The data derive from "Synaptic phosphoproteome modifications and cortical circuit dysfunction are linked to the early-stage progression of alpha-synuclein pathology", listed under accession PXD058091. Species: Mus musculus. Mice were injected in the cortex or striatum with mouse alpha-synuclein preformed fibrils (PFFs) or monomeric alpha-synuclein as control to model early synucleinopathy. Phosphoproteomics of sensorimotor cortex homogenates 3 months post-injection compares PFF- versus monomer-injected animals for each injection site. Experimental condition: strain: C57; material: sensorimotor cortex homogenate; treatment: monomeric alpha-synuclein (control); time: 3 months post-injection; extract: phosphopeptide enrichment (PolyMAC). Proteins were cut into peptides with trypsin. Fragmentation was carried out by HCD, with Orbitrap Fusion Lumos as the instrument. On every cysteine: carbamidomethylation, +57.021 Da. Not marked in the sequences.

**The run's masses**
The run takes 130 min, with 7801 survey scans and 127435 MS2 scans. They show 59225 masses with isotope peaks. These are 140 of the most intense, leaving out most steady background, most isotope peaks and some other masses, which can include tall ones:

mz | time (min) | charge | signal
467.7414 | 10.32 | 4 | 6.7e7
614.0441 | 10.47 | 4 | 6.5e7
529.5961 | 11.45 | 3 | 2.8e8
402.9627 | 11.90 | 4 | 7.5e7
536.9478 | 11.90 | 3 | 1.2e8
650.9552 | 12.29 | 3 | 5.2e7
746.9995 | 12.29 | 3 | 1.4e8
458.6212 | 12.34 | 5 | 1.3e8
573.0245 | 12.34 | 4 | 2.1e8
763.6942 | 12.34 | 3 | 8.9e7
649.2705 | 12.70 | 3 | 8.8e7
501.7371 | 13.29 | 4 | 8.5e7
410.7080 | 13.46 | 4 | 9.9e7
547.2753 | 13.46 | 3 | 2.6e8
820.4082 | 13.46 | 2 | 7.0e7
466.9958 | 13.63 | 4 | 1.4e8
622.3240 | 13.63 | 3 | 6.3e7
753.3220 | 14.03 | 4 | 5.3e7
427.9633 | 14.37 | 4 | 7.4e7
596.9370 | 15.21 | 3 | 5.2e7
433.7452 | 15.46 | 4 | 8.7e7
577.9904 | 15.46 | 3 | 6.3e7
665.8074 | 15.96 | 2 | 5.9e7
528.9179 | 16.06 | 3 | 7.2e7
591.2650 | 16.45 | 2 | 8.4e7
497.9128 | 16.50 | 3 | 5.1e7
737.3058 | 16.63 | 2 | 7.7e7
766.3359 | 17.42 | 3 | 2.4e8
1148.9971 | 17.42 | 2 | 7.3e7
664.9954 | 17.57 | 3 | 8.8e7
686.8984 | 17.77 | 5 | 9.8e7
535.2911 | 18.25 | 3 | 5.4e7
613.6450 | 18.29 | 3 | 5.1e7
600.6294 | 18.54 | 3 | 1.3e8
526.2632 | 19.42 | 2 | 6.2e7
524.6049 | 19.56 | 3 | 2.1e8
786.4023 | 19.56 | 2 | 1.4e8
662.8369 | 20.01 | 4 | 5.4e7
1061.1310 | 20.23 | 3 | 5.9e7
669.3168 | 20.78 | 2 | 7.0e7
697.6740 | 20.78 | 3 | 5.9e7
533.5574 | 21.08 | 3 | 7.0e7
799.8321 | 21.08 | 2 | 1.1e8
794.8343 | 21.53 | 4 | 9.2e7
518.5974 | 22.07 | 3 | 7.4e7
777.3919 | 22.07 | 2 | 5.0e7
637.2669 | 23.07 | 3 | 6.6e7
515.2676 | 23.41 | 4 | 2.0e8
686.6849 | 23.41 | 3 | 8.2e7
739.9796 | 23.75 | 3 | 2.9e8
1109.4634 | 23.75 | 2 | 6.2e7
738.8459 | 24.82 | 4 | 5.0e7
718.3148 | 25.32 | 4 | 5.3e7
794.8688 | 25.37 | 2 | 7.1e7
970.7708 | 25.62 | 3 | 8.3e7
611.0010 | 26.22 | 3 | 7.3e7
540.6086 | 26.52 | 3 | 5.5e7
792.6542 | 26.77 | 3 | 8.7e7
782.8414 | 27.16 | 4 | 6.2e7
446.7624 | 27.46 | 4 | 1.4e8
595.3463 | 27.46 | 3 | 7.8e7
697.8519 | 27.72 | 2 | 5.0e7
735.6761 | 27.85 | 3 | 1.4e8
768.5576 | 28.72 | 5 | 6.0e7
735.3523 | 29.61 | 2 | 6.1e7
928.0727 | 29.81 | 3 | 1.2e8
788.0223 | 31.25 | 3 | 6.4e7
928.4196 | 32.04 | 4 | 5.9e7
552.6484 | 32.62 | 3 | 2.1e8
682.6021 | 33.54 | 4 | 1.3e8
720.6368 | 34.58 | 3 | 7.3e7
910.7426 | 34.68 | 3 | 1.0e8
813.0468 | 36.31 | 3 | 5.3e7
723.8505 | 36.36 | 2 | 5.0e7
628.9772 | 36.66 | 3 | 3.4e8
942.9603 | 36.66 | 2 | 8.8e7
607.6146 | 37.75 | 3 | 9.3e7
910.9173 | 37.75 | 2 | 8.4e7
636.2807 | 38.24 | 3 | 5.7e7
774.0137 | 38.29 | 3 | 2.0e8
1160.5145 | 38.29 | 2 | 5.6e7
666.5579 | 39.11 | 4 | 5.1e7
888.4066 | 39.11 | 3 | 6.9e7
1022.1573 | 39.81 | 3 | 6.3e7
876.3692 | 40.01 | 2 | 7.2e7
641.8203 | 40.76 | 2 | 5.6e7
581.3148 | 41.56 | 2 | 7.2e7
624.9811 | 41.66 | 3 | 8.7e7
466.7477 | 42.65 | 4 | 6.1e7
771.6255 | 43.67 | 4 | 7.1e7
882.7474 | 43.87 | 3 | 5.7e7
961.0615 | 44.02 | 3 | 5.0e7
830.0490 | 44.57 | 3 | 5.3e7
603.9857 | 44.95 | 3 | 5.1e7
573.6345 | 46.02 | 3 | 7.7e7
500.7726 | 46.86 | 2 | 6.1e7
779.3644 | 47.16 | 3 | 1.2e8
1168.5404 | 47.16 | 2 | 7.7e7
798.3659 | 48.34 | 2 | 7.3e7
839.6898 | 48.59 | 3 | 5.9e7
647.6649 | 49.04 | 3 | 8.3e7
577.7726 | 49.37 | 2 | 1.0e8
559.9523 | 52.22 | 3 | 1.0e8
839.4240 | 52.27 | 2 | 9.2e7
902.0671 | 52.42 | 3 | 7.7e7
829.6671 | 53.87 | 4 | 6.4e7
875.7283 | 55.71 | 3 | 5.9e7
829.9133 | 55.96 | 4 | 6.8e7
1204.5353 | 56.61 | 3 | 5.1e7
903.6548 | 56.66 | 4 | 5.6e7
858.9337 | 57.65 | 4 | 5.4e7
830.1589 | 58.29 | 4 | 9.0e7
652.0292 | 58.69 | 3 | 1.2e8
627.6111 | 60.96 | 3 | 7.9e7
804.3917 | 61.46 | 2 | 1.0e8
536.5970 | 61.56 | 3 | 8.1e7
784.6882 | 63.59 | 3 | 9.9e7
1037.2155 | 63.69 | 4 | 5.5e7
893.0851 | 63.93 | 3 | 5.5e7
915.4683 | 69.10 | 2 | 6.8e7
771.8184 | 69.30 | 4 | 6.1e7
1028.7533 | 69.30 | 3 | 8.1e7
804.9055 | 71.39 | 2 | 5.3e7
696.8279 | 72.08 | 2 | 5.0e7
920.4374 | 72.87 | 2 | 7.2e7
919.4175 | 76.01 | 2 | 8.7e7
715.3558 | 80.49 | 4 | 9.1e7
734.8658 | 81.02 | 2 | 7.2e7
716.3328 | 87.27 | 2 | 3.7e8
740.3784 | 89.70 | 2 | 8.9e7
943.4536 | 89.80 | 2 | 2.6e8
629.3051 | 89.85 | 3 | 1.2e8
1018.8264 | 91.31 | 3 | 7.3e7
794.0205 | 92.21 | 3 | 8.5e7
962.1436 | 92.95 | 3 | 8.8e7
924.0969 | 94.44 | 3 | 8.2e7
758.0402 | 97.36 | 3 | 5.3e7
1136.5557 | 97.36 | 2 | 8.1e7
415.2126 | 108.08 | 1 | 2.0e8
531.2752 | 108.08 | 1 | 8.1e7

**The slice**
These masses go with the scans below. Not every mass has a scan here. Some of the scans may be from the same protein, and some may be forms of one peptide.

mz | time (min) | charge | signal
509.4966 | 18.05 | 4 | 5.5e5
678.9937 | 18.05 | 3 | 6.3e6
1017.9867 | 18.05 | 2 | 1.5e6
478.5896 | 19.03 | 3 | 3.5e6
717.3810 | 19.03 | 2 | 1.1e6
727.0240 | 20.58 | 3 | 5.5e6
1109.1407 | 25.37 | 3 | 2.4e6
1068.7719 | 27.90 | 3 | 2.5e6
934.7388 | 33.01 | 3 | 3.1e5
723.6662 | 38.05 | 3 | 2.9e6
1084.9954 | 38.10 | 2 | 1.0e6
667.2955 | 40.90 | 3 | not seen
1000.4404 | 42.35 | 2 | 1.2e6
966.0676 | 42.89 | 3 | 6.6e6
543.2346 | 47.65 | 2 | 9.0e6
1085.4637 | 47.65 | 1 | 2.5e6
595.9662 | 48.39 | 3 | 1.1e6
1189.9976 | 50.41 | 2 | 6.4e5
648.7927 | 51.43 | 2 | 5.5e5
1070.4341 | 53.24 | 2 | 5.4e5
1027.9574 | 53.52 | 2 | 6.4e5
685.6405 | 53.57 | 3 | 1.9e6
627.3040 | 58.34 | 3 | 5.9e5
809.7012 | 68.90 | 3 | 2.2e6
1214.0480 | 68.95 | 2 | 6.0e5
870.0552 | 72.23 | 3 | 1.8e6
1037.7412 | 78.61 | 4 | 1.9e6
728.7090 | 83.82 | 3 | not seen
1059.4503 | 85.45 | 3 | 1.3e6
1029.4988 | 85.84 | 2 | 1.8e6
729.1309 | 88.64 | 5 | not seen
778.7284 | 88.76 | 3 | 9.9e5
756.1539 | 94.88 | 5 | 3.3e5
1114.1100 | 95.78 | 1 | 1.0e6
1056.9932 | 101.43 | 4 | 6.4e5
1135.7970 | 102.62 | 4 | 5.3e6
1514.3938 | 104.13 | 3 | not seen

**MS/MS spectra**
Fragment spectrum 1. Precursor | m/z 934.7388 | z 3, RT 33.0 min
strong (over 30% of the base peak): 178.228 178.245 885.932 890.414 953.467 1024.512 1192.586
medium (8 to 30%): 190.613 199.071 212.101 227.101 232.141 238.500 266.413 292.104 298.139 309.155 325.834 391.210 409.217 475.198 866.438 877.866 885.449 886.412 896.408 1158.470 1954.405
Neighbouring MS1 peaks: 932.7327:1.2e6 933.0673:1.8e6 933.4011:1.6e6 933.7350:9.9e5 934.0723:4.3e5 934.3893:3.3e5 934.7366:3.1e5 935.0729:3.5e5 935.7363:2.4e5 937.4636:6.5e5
Putative peptide: ELGHCGGEAHGPGPSS[Phospho]PAASSSSPYLGR, probability 50%; else ELGHCGGEAHGPGPS[Phospho]SPAASSSSPYLGR, probability 5%
Positional isomers that this scan does not fully resolve.
Explained peaks, assuming the first:
232.141 y2
866.438 y8
953.467 y9
1024.512 y10
1192.586 y12
309.155 int. GPGP

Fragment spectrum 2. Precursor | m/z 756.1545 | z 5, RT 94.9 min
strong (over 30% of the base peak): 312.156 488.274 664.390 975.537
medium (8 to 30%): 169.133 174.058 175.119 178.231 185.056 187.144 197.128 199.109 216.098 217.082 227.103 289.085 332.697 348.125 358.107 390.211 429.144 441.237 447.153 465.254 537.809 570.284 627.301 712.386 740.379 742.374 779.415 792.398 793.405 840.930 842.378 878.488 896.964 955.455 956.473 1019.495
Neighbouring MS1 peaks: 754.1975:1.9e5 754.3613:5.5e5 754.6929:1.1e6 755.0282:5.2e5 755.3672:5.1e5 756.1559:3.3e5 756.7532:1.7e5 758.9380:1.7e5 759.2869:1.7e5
Putative peptide: [Acetyl]-MDSASQDINLNS[Phospho]PNKGVLSDFMTDVPVDPGVVHR, probability 60%; else [Acetyl]-MDSASQDINLNSPNKGVLS[Phospho]DFMTDVPVDPGVVHR, probability 15%; else [Acetyl]-MDSASQDINLNSPNKGVLSDFMT[Phospho]DVPVDPGVVHR, probability 5%
Positional isomers that this scan does not fully resolve.
Explained peaks, assuming the first:
175.119 y1
664.390 y6
332.697 y6^2
779.415 y7
390.211 y7^2
878.488 y8
975.537 y9
488.274 y9^2
537.809 y10^2
174.058 b1
289.085 b2
447.153 b4
358.107 b3-H2O
429.144 b4-H2O
348.125 a3
169.133 int. VP-CO
197.128 int. VP
216.098 int. SQ
217.082 int. TD
312.156 int. DVP

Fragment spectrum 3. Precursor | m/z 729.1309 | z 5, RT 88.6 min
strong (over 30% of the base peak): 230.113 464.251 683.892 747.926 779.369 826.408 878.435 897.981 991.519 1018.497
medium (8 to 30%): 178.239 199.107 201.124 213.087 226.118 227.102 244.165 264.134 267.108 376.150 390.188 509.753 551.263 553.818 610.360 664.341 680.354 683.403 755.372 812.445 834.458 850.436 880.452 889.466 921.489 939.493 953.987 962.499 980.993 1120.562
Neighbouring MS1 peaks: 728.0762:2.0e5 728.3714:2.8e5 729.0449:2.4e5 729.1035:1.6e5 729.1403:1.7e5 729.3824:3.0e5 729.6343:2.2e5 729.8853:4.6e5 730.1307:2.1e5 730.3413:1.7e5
Putative peptide: EHMMDGVTTRTFCGTPDY[Phospho]IAPEIIAYQPYGK, probability 35%; else EHMMDGVTTRTFCGT[Phospho]PDYIAPEIIAYQPYGK, probability 10%
Positional isomers that this scan does not fully resolve.
Explained peaks, assuming the first:
464.251 y4
755.372 y6
826.408 y7
939.493 y8
267.108 b2

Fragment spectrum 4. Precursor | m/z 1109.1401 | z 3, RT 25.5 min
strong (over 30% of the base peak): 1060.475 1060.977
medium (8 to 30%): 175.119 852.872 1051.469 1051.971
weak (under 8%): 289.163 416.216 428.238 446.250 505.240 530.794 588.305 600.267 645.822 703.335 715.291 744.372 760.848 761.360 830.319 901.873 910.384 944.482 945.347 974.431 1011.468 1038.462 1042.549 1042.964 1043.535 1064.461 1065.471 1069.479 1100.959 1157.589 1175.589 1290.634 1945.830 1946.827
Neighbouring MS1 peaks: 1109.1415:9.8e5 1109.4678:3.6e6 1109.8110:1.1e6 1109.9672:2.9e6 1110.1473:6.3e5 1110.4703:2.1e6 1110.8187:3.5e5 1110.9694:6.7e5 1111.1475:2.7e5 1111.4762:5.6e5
Putative peptide: TKEY[Phospho]VSNDATQSDDEEKLQSQQTDTDGGR, probability 20%; else T[Phospho]KEYVSNDATQSDDEEKLQSQQTDTDGGR, probability 20%; else TKEYVS[Phospho]NDATQSDDEEKLQSQQTDTDGGR, probability 10%; else TKEYVSNDATQS[Phospho]DDEEKLQSQQTDTDGGR, probability 5%
Positional isomers that this scan does not fully resolve.
Explained peaks, assuming the first:
175.119 y1
289.163 y3
505.240 y5
1064.461 y10
1060.475 y19-NH3^2
1060.977 y19-NH3^2+i
1065.471 y10+i

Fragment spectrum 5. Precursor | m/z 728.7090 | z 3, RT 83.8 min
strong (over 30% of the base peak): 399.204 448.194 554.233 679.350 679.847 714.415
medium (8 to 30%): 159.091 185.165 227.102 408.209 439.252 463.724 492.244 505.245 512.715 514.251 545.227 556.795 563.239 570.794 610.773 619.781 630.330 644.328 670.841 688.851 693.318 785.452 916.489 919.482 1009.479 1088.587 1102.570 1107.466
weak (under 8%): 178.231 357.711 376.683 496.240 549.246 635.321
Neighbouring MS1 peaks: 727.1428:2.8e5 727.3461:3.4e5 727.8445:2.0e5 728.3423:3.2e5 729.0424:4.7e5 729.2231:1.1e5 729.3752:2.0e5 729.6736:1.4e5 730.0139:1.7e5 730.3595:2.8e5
Putative peptide: RKSLVGT[Phospho]PYWMAPELISR, probability 50%; else RKSLVGTPY[Phospho]WMAPELISR, probability 20%; else RKS[Phospho]LVGTPYWMAPELISR, probability 15%
Positional isomers that this scan does not fully resolve.
Explained peaks, assuming the first:
714.415 y6
357.711 y6^2
785.452 y7
916.489 y8
1102.570 y9
919.482 b8
159.091 imm W

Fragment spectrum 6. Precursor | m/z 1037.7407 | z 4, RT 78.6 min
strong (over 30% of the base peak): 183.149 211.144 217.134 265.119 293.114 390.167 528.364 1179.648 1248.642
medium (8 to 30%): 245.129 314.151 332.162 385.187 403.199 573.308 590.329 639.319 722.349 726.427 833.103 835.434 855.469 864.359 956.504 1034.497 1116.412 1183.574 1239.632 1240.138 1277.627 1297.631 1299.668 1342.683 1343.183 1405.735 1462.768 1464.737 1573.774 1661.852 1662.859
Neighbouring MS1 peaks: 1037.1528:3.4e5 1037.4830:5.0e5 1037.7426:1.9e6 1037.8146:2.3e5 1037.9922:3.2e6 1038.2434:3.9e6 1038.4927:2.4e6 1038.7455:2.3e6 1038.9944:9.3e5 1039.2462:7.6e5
Putative peptide: YEPIPFSASMNESTPTGITDHIAQGPEPNLEES[Phospho]PKRK, probability 90%
Explained peaks:
528.364 y4
1277.627 y10
639.319 y10^2
1297.631 y23^2
293.114 b2
390.167 b3
726.427 y6-H3PO4
855.469 y7-H3PO4
1179.648 y10-H3PO4
590.329 y10-H3PO4^2
1405.735 y12-H3PO4
1462.768 y13-H3PO4
1661.852 y15-H3PO4
956.504 y17-H3PO4^2
1248.642 y23-H3PO4^2
1342.683 y25-H3PO4^2
265.119 a2
183.149 int. PI-CO
211.144 int. PI
217.134 int. PF-CO
245.129 int. PF
314.151 int. PFS-H2O
332.162 int. PFS
403.199 int. PFSA
1343.183 y25-H3PO4^2+i
1662.859 y15-H3PO4+i

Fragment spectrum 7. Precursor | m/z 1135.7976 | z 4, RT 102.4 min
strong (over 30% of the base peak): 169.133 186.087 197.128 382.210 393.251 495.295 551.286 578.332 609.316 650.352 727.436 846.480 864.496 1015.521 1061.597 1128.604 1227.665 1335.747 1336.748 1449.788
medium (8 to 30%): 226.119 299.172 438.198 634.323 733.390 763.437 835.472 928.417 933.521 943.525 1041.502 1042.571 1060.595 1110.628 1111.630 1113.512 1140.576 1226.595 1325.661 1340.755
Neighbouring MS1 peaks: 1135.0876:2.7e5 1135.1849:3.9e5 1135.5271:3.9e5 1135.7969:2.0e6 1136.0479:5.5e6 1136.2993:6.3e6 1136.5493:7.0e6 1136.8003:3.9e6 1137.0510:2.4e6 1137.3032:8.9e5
Putative peptide: GQPVLT[Phospho]PPDQLVIANIDQSDFEGFS[Phospho]YVNPQFVHPILQSAV, probability 40%; else GQPVLT[Phospho]PPDQLVIANIDQS[Phospho]DFEGFSYVNPQFVHPILQSAV, probability 30%; else GQPVLT[Phospho]PPDQLVIANIDQSDFEGFSY[Phospho]VNPQFVHPILQSAV, probability 15%
Positional isomers that this scan does not fully resolve.
Explained peaks, assuming the first:
727.436 y7
864.496 y8
1110.628 y10
1335.747 y12
1449.788 y13
186.087 b2
382.210 b4
495.295 b5
1113.512 b10
1226.595 b11
1325.661 b12
846.480 y8-H2O
578.332 b6-H3PO4
1015.521 b10-H3PO4
1128.604 b11-H3PO4
1227.665 b12-H3PO4
1340.755 b13-H3PO4
169.133 int. PV-CO
197.128 int. PV
226.119 int. QP
299.172 int. IAN
438.198 int. PPDQ
551.286 int. PPDQL
609.316 int. PQFVH
650.352 int. PPDQLV
1111.630 y10+i
1336.748 y12+i

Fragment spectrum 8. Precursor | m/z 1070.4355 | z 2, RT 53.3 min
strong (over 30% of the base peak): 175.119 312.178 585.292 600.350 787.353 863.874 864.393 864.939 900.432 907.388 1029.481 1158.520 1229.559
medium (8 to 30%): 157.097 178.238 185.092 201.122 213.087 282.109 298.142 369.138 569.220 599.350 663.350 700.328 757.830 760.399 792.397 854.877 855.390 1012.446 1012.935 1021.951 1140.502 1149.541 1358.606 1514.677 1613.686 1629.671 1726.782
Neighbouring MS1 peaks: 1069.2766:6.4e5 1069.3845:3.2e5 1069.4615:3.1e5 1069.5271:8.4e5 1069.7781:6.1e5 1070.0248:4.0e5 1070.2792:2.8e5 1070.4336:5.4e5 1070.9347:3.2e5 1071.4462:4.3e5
Putative peptide: EVSPDSS[Phospho]EAEELSDCLHR, probability 60%; else EVSPDS[Phospho]SEAEELSDCLHR, probability 40%
Positional isomers that this scan does not fully resolve.
Explained peaks, assuming the first:
175.119 y1
312.178 y2
585.292 y4
787.353 y6
900.432 y7
1029.481 y8
1158.520 y9
1229.559 y10
1358.606 y11
1012.446 y8-NH3
1140.502 y9-H2O
757.830 y13-H3PO4^2
1629.671 y14-H3PO4
863.874 y15-H3PO4^2
907.388 y16-H3PO4^2
298.142 b3-H2O
201.122 a2
157.097 int. SP-CO
185.092 int. SP
213.087 int. PD

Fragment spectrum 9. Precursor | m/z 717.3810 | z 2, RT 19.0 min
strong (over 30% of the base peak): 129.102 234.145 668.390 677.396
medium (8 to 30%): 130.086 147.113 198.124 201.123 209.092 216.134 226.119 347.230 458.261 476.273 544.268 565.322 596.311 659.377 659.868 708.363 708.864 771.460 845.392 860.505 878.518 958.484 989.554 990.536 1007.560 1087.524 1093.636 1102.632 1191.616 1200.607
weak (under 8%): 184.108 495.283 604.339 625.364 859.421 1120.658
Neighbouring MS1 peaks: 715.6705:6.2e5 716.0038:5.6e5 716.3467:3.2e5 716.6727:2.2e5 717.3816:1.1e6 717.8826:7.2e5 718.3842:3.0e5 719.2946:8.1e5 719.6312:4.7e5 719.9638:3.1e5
Putative peptide: NKPRS[Phospho]PVVELSK, probability 99%
Explained peaks:
147.113 y1
234.145 y2
347.230 y3
476.273 y4
771.460 y7
1191.616 y10
596.311 y10^2
859.421 b7
958.484 b8
1087.524 b9
544.268 b9^2
1200.607 b10
129.102 y1-H2O
130.086 y1-NH3
216.134 y2-H2O
458.261 y4-H2O
1093.636 y10-H3PO4
226.119 b2-NH3
565.322 b5-H3PO4
860.505 b8-H3PO4
989.554 b9-H3PO4
495.283 b9-H3PO4^2
1102.632 b10-H3PO4
668.390 precursor-H3PO4^2
708.363 precursor-H2O^2
708.864 precursor-NH3^2
201.123 int. LS

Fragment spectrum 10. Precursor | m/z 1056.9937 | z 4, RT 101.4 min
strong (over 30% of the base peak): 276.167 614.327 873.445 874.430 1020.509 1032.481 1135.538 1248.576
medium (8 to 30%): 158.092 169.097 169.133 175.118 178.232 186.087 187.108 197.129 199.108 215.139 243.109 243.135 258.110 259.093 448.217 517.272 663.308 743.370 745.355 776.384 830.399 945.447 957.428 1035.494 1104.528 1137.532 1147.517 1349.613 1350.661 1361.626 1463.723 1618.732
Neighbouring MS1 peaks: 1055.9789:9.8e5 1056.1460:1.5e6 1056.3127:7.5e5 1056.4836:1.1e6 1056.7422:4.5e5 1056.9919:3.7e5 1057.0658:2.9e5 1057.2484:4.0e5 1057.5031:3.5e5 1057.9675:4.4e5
Putative peptide: NAGFTSALLES[Phospho]PQRGSESSELEFLENTLDFPLSQGDTR selected as M+2, probability 50%; else NAGFTSALLESPQRGS[Phospho]ESSELEFLENTLDFPLSQGDTR selected as M+2, probability 10%; else NAGFTSALLESPQRGSES[Phospho]SELEFLENTLDFPLSQGDTR selected as M+2, probability 10%; else NAGFTSALLESPQRGSESS[Phospho]ELEFLENTLDFPLSQGDTR selected as M+2, probability 10%
Positional isomers that this scan does not fully resolve.
Explained peaks, assuming the first:
175.118 y1
276.167 y2
448.217 y4
663.308 y6
776.384 y7
873.445 y8
1020.509 y9
1135.538 y10
1463.723 y13
186.087 b2
243.109 b3
745.355 b8-NH3
158.092 a2

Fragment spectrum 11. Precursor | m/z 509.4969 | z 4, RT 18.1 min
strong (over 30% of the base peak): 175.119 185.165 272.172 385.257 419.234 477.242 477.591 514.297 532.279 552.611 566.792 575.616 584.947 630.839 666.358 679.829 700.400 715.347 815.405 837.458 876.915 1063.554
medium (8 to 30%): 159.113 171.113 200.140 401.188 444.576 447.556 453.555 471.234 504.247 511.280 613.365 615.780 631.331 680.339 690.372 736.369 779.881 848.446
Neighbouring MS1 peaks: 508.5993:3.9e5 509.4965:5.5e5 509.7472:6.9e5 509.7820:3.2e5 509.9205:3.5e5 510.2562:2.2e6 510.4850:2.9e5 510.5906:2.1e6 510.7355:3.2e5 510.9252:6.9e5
Putative peptide: VIS[Phospho]PSEDRKQPSNNLDR, probability 85%
Explained peaks:
175.119 y1
815.405 y7
736.369 y12^2
779.881 y13^2
552.611 y14^3
185.165 a2

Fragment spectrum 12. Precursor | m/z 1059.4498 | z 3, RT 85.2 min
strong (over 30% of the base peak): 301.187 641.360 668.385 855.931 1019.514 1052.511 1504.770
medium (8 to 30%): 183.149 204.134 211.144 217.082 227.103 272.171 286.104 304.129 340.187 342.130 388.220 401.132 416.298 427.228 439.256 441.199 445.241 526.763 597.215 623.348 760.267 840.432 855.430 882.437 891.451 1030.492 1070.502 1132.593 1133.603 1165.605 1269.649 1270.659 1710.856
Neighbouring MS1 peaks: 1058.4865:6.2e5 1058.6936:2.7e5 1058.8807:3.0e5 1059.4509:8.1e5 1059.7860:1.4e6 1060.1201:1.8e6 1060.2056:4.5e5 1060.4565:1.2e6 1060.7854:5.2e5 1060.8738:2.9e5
Putative peptide: [Acetyl]-ASES[Phospho]DTEEFYDAPEDVHLGTGYPVGSPGK, probability 50%; else [Acetyl]-ASESDT[Phospho]EEFYDAPEDVHLGTGYPVGSPGK, probability 20%; else [Acetyl]-AS[Phospho]ESDTEEFYDAPEDVHLGTGYPVGSPGK, probability 15%; else [Acetyl]-ASESDTEEFY[Phospho]DAPEDVHLGTGYPVGSPGK, probability 5%
Positional isomers that this scan does not fully resolve.
Explained peaks, assuming the first:
204.134 y2
301.187 y3
388.220 y4
445.241 y5
641.360 y7
1019.514 y11
1132.593 y12
1269.649 y13
855.430 y17^2
427.228 y5-H2O
623.348 y7-H2O
882.437 y18-NH3^2
342.130 int. PED
441.199 int. PEDV
1270.659 y13+i

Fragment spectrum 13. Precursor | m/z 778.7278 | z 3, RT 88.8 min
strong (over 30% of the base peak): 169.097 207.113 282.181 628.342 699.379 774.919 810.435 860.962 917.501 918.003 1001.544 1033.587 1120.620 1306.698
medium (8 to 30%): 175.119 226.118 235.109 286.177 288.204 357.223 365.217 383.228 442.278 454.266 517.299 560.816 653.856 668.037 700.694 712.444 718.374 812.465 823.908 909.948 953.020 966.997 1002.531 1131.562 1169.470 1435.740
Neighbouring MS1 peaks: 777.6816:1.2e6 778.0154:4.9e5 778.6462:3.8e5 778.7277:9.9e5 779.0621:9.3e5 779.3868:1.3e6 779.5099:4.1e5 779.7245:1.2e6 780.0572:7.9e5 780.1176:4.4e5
Putative peptide: SFPAITALEWSPSHNLKS[Phospho]LR, probability 98%
Explained peaks:
175.119 y1
288.204 y2
810.435 y6
1131.562 y9
823.908 y13^2
909.948 y15^2
700.694 y18^3
235.109 b2
357.223 y3-H3PO4
712.444 y6-H3PO4
1033.587 y9-H3PO4
517.299 y9-H3PO4^2
1120.620 y10-H3PO4
560.816 y10-H3PO4^2
1306.698 y11-H3PO4
653.856 y11-H3PO4^2
1435.740 y12-H3PO4
718.374 y12-H3PO4^2
774.919 y13-H3PO4^2
860.962 y15-H3PO4^2
917.501 y16-H3PO4^2
953.020 y17-H3PO4^2
1001.544 y18-H3PO4^2
207.113 a2
169.097 int. PA
282.181 int. PAI
286.177 int. AIT
383.228 int. PAIT
454.266 int. PAITA
918.003 y16-H3PO4^2+i

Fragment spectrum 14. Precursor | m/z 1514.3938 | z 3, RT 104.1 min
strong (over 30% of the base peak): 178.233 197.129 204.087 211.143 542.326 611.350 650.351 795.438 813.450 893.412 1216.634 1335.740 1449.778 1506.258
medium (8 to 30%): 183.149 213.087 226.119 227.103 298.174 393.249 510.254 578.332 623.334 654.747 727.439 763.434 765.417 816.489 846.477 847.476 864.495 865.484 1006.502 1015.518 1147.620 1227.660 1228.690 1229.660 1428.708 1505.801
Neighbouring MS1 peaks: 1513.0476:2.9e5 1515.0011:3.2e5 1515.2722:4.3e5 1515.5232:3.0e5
Putative peptide: GQPVLT[Phospho]PPDQLVIANIDQSDFEGFS[Phospho]YVNPQFVHPILQSAV selected as M+1, probability 50%; else GQPVLT[Phospho]PPDQLVIANIDQS[Phospho]DFEGFSYVNPQFVHPILQSAV selected as M+1, probability 5%
Positional isomers that this scan does not fully resolve.
Explained peaks, assuming the first:
727.439 y7
864.495 y8
1335.740 y12
1449.778 y13
846.477 y8-H2O
847.476 y8-NH3
578.332 b6-H3PO4
1015.518 b10-H3PO4
1227.660 b12-H3PO4
650.351 int. PPDQLV

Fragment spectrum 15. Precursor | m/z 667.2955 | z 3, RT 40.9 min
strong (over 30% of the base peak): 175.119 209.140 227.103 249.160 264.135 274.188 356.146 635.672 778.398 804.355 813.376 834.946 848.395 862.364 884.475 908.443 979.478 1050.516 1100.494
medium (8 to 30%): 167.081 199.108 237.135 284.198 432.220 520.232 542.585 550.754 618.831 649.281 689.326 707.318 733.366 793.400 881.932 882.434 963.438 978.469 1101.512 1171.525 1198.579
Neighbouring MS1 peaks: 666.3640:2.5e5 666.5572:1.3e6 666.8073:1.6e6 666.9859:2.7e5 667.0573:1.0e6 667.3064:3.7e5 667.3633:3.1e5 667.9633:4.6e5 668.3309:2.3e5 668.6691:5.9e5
Putative peptide: YLPEEVAHSDISET[Phospho]SSR, probability 40%; else YLPEEVAHSDISETS[Phospho]SR, probability 15%; else YLPEEVAHSDIS[Phospho]ETSSR, probability 10%; else YLPEEVAHSDISETSS[Phospho]R, probability 10%
Positional isomers that this scan does not fully resolve.
Explained peaks, assuming the first:
175.119 y1
862.364 y15^2
432.220 y4-H3PO4
963.438 y9-H3PO4
1100.494 y10-H3PO4
550.754 y10-H3PO4^2
1171.525 y11-H3PO4
813.376 y15-H3PO4^2
249.160 a2
356.146 int. PEE

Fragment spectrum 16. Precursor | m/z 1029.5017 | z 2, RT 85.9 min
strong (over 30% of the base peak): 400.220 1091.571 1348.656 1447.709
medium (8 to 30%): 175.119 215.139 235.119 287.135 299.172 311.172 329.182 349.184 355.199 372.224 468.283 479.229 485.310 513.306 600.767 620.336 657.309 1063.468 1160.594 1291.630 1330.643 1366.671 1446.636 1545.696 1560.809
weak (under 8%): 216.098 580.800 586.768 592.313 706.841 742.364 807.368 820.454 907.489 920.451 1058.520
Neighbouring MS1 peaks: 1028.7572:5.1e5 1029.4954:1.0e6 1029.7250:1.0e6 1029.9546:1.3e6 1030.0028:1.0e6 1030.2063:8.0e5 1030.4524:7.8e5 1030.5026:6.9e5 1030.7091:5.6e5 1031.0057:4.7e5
Putative peptide: LTNALVGMS[Phospho]PSSSLSALSSR, probability 99%
Explained peaks:
175.119 y1
349.184 y3
620.336 y6
820.454 y8
907.489 y9
1091.571 y11
1446.636 y14
1545.696 y15
215.139 b2
329.182 b3
400.220 b4
513.306 b5
1160.594 y12-H3PO4
580.800 y12-H3PO4^2
1291.630 y13-H3PO4
1348.656 y14-H3PO4
1447.709 y15-H3PO4
1560.809 y16-H3PO4
311.172 b3-H2O
372.224 a4
485.310 a5
216.098 int. TN
287.135 int. TNA
299.172 int. NAL

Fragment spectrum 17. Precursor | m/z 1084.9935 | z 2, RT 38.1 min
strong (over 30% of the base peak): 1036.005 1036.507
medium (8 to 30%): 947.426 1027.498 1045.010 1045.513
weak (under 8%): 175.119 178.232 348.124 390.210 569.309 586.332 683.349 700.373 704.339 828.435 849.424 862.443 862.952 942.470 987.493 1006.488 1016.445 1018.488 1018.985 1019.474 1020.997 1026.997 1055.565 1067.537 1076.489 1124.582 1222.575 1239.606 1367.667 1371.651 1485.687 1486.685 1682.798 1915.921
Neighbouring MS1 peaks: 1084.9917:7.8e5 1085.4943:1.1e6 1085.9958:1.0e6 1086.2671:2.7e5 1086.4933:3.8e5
Putative peptide: SMESLRQDS[Phospho]LNQNPVSQR, probability 99%
Explained peaks:
175.119 y1
390.210 y3
586.332 y5
700.373 y6
828.435 y7
942.470 y8
1055.565 y9
1222.575 y10
348.124 b3
704.339 b6
947.426 b8
569.309 y5-NH3
683.349 y6-NH3
1124.582 y10-H3PO4
1239.606 y11-H3PO4
1367.667 y12-H3PO4
862.443 y15-H3PO4^2
1016.445 b9-H3PO4
1371.651 b12-H3PO4
1485.687 b13-H3PO4
1036.005 precursor-H3PO4^2
1076.489 precursor-NH3^2
862.952 y15-H3PO4^2+i
1036.507 precursor-H3PO4^2+i
1486.685 b13-H3PO4+i

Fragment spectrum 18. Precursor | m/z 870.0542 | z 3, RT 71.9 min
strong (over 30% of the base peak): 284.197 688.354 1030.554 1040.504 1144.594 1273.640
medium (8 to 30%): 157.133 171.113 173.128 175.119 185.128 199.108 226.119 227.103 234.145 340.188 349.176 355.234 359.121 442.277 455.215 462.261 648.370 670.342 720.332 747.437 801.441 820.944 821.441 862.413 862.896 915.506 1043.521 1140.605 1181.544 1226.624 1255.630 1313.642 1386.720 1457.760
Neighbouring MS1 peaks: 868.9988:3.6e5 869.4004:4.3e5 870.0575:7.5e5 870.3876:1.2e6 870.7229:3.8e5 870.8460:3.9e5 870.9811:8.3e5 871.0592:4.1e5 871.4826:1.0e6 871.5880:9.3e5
Putative peptide: TPQPCS[Phospho]RPAS[Phospho]PEPELLPELDSK, probability 75%; else T[Phospho]PQPCSRPAS[Phospho]PEPELLPELDSK, probability 15%
Positional isomers that this scan does not fully resolve.
Explained peaks, assuming the first:
234.145 y2
349.176 y3
462.261 y4
688.354 y6
801.441 y7
1140.605 y10
199.108 b2
670.342 y6-H2O
171.113 a2
340.188 int. PEL
455.215 int. PELD
Another precursor seems to contribute: AIVAIENPADVSVISSR, charge 2, m/z 870.98; its peaks: y1 175.119, b2 185.128, b3 284.197, b4 355.234, y6 648.370, y7 747.437, y10 1030.554, y11 1144.594, y12 1273.640, y13 1386.720, y14 1457.760

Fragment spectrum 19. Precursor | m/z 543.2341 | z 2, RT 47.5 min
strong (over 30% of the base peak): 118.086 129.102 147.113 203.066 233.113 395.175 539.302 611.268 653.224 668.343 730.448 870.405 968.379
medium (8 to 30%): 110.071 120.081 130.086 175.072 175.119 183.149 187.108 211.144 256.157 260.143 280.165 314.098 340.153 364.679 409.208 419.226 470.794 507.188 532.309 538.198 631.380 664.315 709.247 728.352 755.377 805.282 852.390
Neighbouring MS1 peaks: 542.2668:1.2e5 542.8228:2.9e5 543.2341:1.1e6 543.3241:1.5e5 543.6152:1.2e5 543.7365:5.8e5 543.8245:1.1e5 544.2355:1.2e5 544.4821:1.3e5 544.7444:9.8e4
Putative peptide: KMPS[Phospho]IESDV, probability 98%
Explained peaks:
118.086 y1
233.113 y2
260.143 b2
968.379 b8
728.352 y7-H3PO4
539.302 b5-H3PO4
668.343 b6-H3PO4
755.377 b7-H3PO4
870.405 b8-H3PO4
507.188 int. PS[Phospho]IE
709.247 int. PS[Phospho]IESD

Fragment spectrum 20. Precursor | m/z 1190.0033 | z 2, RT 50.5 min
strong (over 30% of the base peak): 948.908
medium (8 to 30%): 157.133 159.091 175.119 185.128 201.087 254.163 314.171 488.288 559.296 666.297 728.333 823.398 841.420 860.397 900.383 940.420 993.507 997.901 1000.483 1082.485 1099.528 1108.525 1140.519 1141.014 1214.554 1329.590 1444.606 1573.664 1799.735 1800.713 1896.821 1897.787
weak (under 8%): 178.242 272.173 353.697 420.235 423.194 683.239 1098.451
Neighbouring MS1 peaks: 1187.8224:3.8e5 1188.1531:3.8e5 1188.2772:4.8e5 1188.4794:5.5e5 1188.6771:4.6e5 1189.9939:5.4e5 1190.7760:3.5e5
Putative peptide: ALEAPPEEDDDVS[Phospho]ANEELAER, probability 99%
Explained peaks:
175.119 y1
488.288 y4
860.397 y7
1098.451 y9
1800.713 y15
997.901 y17^2
185.128 b2
314.171 b3
1000.483 y9-H3PO4
1099.528 y10-H3PO4
1214.554 y11-H3PO4
1329.590 y12-H3PO4
1444.606 y13-H3PO4
1573.664 y14-H3PO4
1799.735 y16-H3PO4
900.383 y16-H3PO4^2
1896.821 y17-H3PO4
948.908 y17-H3PO4^2
157.133 a2
1141.014 precursor-H3PO4^2
201.087 int. EA

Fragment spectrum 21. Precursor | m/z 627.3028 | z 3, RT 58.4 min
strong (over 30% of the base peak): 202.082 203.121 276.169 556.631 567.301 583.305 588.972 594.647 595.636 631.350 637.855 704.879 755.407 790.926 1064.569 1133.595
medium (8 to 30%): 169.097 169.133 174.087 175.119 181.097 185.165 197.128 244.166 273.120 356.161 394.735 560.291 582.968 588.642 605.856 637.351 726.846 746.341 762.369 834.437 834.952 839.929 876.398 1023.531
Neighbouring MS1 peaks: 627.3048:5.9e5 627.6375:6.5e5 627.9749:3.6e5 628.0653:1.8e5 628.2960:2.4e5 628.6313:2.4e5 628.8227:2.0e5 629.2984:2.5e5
Putative peptide: NSATFKS[Phospho]FEDRVGTIK, probability 95%; else NSATFKSFEDRVGT[Phospho]IK, probability 5%
Positional isomers that this scan does not fully resolve.
Explained peaks, assuming the first:
394.735 y7^2
1064.569 y9
202.082 b2
273.120 b3
1133.595 y10-H3PO4
567.301 y10-H3PO4^2
631.350 y11-H3PO4^2
704.879 y12-H3PO4^2
755.407 y13-H3PO4^2
790.926 y14-H3PO4^2
834.437 y15-H3PO4^2
356.161 b4-H2O
174.087 a2
594.647 precursor-H3PO4^3
276.169 int. FK

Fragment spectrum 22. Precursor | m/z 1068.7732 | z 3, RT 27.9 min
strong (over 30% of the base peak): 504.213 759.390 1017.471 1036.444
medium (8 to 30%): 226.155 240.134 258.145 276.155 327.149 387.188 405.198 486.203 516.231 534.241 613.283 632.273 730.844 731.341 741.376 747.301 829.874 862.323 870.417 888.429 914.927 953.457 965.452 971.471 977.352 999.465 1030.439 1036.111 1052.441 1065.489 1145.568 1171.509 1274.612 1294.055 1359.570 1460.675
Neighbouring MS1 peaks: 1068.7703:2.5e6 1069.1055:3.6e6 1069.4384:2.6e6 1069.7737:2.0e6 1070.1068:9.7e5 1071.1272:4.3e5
Putative peptide: LGEESKEPLSDEDEEDN[Deamidated]DDVEPIS[Phospho]EFR selected as M+1, probability 15%; else LGEESKEPLSDEDEEDNDDVEPIS[Phospho]EFR selected as M+2, probability 10%; else HGTTHGQTGDTSGHSQSGHGQST[Phospho]QSGSSTTGR selected as M+1, probability 5%
Explained peaks, assuming the first:
1171.509 y9
516.231 b5
387.188 b7^2
870.417 b8

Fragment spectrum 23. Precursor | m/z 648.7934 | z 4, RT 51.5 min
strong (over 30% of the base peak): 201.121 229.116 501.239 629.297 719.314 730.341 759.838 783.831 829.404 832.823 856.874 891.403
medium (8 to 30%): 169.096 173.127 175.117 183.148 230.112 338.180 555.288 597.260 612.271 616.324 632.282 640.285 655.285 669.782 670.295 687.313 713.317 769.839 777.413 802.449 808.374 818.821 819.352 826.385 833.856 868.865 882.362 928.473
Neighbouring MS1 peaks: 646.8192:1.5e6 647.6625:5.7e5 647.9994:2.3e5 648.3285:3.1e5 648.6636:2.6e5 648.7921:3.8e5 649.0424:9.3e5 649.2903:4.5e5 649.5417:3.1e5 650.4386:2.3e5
Putative peptide: VEELDES[Phospho]RHMTQEVVTQYYR, probability 60%; else VEELDESRHMT[Phospho]QEVVTQYYR, probability 30%
Positional isomers that this scan does not fully resolve.
Explained peaks, assuming the first:
175.117 y1
338.180 y2
501.239 y3
629.297 y4
730.341 y5
829.404 y6
928.473 y7
229.116 b2
832.823 b13^2
882.362 b14^2
655.285 b16^3
612.271 y4-NH3
713.317 y5-NH3
719.314 b12-H3PO4^2
783.831 b13-H3PO4^2
201.121 a2
230.112 int. TQ

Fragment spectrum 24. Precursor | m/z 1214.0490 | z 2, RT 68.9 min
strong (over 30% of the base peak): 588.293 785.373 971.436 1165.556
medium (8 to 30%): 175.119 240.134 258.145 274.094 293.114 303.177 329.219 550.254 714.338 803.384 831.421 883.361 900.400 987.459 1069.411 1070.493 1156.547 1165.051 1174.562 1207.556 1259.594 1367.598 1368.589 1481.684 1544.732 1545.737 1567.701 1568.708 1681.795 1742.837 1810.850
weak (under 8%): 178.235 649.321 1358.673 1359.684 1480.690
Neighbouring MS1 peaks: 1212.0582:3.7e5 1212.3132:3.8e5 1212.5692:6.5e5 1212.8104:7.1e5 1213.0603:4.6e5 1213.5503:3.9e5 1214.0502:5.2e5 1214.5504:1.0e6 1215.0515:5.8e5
Putative peptide: VTGVYELSLCHVADAGS[Phospho]PGMQR, probability 99%
Explained peaks:
175.119 y1
303.177 y2
588.293 y5
883.361 y8
1069.411 y10
258.145 b3
649.321 b6
1259.594 b11
1358.673 b12
1544.732 b14
714.338 y7-H3PO4
785.373 y8-H3PO4
900.400 y9-H3PO4
971.436 y10-H3PO4
1070.493 y11-H3PO4
1207.556 y12-H3PO4
1367.598 y13-H3PO4
1480.690 y14-H3PO4
1567.701 y15-H3PO4
240.134 b3-H2O
831.421 b8-H2O
1165.051 precursor-H3PO4^2
293.114 int. YE
1359.684 b12+i
1481.684 y14-H3PO4+i
1545.737 b14+i
1568.708 y15-H3PO4+i

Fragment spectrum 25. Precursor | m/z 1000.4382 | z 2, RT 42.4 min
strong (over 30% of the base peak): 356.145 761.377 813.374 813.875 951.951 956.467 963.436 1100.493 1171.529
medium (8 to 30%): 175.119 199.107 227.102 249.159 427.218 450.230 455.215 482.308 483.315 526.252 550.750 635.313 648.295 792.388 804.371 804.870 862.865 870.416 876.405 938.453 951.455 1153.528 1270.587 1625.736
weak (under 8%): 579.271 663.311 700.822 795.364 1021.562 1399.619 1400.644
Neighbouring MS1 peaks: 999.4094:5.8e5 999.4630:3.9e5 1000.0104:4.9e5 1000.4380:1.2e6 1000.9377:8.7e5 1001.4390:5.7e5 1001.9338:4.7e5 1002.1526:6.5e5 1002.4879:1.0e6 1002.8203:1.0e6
Putative peptide: YLPEEVAHSDIS[Phospho]ETSSR, probability 98%
Explained peaks:
175.119 y1
450.230 y4
579.271 y5
648.295 y6-H3PO4
761.377 y7-H3PO4
876.405 y8-H3PO4
963.436 y9-H3PO4
1100.493 y10-H3PO4
550.750 y10-H3PO4^2
1171.529 y11-H3PO4
1270.587 y12-H3PO4
1399.619 y13-H3PO4
1625.736 y15-H3PO4
813.374 y15-H3PO4^2
249.159 a2
951.455 precursor-H3PO4^2
199.107 int. PE-CO
227.102 int. PE
356.145 int. PEE
455.215 int. PEEV
526.252 int. PEEVA
663.311 int. PEEVAH
813.875 y15-H3PO4^2+i

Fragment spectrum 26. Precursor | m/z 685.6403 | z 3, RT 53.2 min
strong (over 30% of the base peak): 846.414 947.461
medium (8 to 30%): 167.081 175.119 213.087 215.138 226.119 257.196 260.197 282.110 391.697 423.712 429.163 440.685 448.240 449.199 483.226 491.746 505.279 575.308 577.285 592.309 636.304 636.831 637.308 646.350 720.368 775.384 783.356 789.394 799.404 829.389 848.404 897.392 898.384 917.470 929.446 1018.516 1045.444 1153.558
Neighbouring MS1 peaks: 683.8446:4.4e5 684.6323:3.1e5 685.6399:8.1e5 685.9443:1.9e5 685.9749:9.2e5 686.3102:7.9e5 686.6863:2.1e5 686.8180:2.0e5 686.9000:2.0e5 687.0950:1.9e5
Putative peptide: KKS[Phospho]PDFNLTGS[Phospho]QSNMLK, probability 98%
Explained peaks:
260.197 y2
505.279 y4
592.309 y5
720.368 y6
1045.444 y9
257.196 b2
783.356 b6
897.392 b7
449.199 b7^2
789.394 y7-H3PO4
846.414 y8-H3PO4
423.712 y8-H3PO4^2
947.461 y9-H3PO4
799.404 b7-H3PO4
440.685 b7-NH3^2
213.087 int. PD
215.138 int. LT

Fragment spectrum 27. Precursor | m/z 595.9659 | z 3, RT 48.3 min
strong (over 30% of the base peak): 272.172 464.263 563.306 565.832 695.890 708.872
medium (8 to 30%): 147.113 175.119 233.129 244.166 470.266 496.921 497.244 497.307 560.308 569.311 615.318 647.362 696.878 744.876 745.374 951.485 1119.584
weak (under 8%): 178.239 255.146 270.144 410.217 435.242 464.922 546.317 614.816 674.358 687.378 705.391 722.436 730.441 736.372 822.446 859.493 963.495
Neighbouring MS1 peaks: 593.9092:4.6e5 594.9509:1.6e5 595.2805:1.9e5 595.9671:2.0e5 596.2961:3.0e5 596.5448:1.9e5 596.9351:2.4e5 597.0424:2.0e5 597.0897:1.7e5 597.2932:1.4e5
Putative peptide: [Gln->pyro-Glu]-QSVPYHQAALLRS[Phospho]PR, probability 99%
Explained peaks:
175.119 y1
272.172 y2
614.816 y10^2
744.876 y12^2
496.921 y12^3
674.358 b12^2
255.146 y2-NH3
497.307 y9-H3PO4^2
565.832 y10-H3PO4^2
647.362 y11-H3PO4^2
695.890 y12-H3PO4^2
736.372 y12-NH3^2
708.872 b13-H3PO4^2
270.144 a3
563.306 precursor-H3PO4^3
615.318 y10^2+i
745.374 y12^2+i

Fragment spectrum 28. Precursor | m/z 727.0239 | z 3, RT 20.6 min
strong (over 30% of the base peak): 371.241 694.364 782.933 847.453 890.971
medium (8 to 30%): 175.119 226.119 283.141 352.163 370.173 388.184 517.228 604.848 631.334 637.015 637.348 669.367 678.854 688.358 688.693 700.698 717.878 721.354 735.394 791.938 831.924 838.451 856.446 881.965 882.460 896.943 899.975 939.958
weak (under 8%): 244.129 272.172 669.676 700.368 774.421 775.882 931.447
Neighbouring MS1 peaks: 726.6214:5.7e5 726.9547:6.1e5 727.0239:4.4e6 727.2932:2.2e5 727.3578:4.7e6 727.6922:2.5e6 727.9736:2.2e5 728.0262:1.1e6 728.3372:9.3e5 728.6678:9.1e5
Putative peptide: APGGSESEPVTT[Phospho]PVLRGLSSR selected as M+2, probability 15%; else APGGSES[Phospho]EPVTTPVLRGLSSR selected as M+2, probability 10%; else APGGSESEPVTTPVLRGLSS[Phospho]R selected as M+2, probability 10%; else APGGSESEPVTTPVLRGLS[Phospho]SR selected as M+2, probability 5%
Positional isomers that this scan does not fully resolve.
Explained peaks, assuming the first:
175.119 y1
226.119 b3
283.141 b4
370.173 b5
352.163 b5-H2O

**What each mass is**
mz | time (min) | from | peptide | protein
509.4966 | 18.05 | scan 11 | VIS[Phospho]PSEDRKQPSNNLDR | Prkca
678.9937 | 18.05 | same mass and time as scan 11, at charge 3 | VIS[Phospho]PSEDRKQPSNNLDR | Prkca
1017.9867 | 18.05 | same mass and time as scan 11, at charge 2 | VIS[Phospho]PSEDRKQPSNNLDR | Prkca
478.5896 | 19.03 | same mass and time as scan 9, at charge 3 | NKPRS[Phospho]PVVELSK | Grk2
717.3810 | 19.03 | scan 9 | NKPRS[Phospho]PVVELSK | Grk2
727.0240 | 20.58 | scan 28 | APGGSESEPVTT[Phospho]PVLRGLSSR selected as M+2 (only a guess) | Jph4, if the peptide is right
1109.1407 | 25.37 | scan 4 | TKEY[Phospho]VSNDATQSDDEEKLQSQQTDTDGGR (only a guess) | Wdr44, if the peptide is right
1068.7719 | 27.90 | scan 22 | LGEESKEPLSDEDEEDN[Deamidated]DDVEPIS[Phospho]EFR selected as M+1 (only a guess) | Clns1a, if the peptide is right
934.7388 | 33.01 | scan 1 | ELGHCGGEAHGPGPSS[Phospho]PAASSSSPYLGR (uncertain) | Lmtk2, if the peptide is right
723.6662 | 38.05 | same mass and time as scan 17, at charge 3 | SMESLRQDS[Phospho]LNQNPVSQR | Grin2a
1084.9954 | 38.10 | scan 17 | SMESLRQDS[Phospho]LNQNPVSQR | Grin2a
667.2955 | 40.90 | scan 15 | YLPEEVAHSDISET[Phospho]SSR (only a guess) | Grin2a, if the peptide is right
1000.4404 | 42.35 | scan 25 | YLPEEVAHSDIS[Phospho]ETSSR | Grin2a
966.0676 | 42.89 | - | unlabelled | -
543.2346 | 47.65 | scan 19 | KMPS[Phospho]IESDV | Grin2a
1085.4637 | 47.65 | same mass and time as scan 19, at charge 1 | KMPS[Phospho]IESDV | Grin2a
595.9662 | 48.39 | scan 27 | [Gln->pyro-Glu]-QSVPYHQAALLRS[Phospho]PR | Jph4
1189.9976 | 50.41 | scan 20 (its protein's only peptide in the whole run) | ALEAPPEEDDDVS[Phospho]ANEELAER | Zrsr2-ps1 (rests on one peptide)
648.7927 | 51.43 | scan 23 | VEELDES[Phospho]RHMTQEVVTQYYR (site uncertain) | Nlk
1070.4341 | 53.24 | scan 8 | EVSPDSS[Phospho]EAEELSDCLHR (site uncertain) | Clcc1
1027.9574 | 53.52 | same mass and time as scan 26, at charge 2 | KKS[Phospho]PDFNLTGS[Phospho]QSNMLK | Grin2a
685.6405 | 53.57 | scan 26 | KKS[Phospho]PDFNLTGS[Phospho]QSNMLK | Grin2a
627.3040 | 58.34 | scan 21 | NSATFKS[Phospho]FEDRVGTIK (site uncertain) | Tpd52l2
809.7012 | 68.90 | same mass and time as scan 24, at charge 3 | VTGVYELSLCHVADAGS[Phospho]PGMQR | Kif1a
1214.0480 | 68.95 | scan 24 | VTGVYELSLCHVADAGS[Phospho]PGMQR | Kif1a
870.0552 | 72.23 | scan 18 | TPQPCS[Phospho]RPAS[Phospho]PEPELLPELDSK (site uncertain) | Kif1a
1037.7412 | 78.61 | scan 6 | YEPIPFSASMNESTPTGITDHIAQGPEPNLEES[Phospho]PKRK | Ociad1
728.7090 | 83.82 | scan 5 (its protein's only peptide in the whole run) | RKSLVGT[Phospho]PYWMAPELISR (site uncertain) | Pak4 (rests on one peptide)
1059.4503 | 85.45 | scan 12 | [Acetyl]-ASES[Phospho]DTEEFYDAPEDVHLGTGYPVGSPGK (site uncertain) | Wdr44
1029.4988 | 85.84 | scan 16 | LTNALVGMS[Phospho]PSSSLSALSSR | a variant or close relative of Kif1a
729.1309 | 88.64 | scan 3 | EHMMDGVTTRTFCGTPDY[Phospho]IAPEIIAYQPYGK (only a guess) | Prkca, if the peptide is right
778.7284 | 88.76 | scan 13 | SFPAITALEWSPSHNLKS[Phospho]LR | Wdr11
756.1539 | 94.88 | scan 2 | [Acetyl]-MDSASQDINLNS[Phospho]PNKGVLSDFMTDVPVDPGVVHR (uncertain) | Tpd52l2, if the peptide is right
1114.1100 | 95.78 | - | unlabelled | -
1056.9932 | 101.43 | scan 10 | NAGFTSALLES[Phospho]PQRGSESSELEFLENTLDFPLSQGDTR selected as M+2 (uncertain) | Lmtk2, if the peptide is right
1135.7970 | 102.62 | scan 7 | GQPVLT[Phospho]PPDQLVIANIDQSDFEGFS[Phospho]YVNPQFVHPILQSAV (site uncertain) | Prkca
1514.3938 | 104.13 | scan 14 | GQPVLT[Phospho]PPDQLVIANIDQSDFEGFS[Phospho]YVNPQFVHPILQSAV selected as M+1 (uncertain) | Prkca, if the peptide is right

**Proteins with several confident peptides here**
- Scans 7 and 11: 2 peptides of Protein kinase C alpha type (Prkca, P20444). These scans cover residues 317-333 and 633-672 of its 672 residues. Scans 3 and 14 may belong here too.
- Scans 16, 18 and 24: 3 peptides of Kinesin-like protein KIF1A (Kif1a, P33173) or of its close relatives.
- Scans 17, 19, 25 and 26: 4 peptides of Glutamate receptor ionotropic, NMDA 2A (Grin2a, P35436). These scans cover residues 880-896, 1017-1034, 1051-1067 and 1456-1464 of its 1464 residues. Scan 15 may belong here too.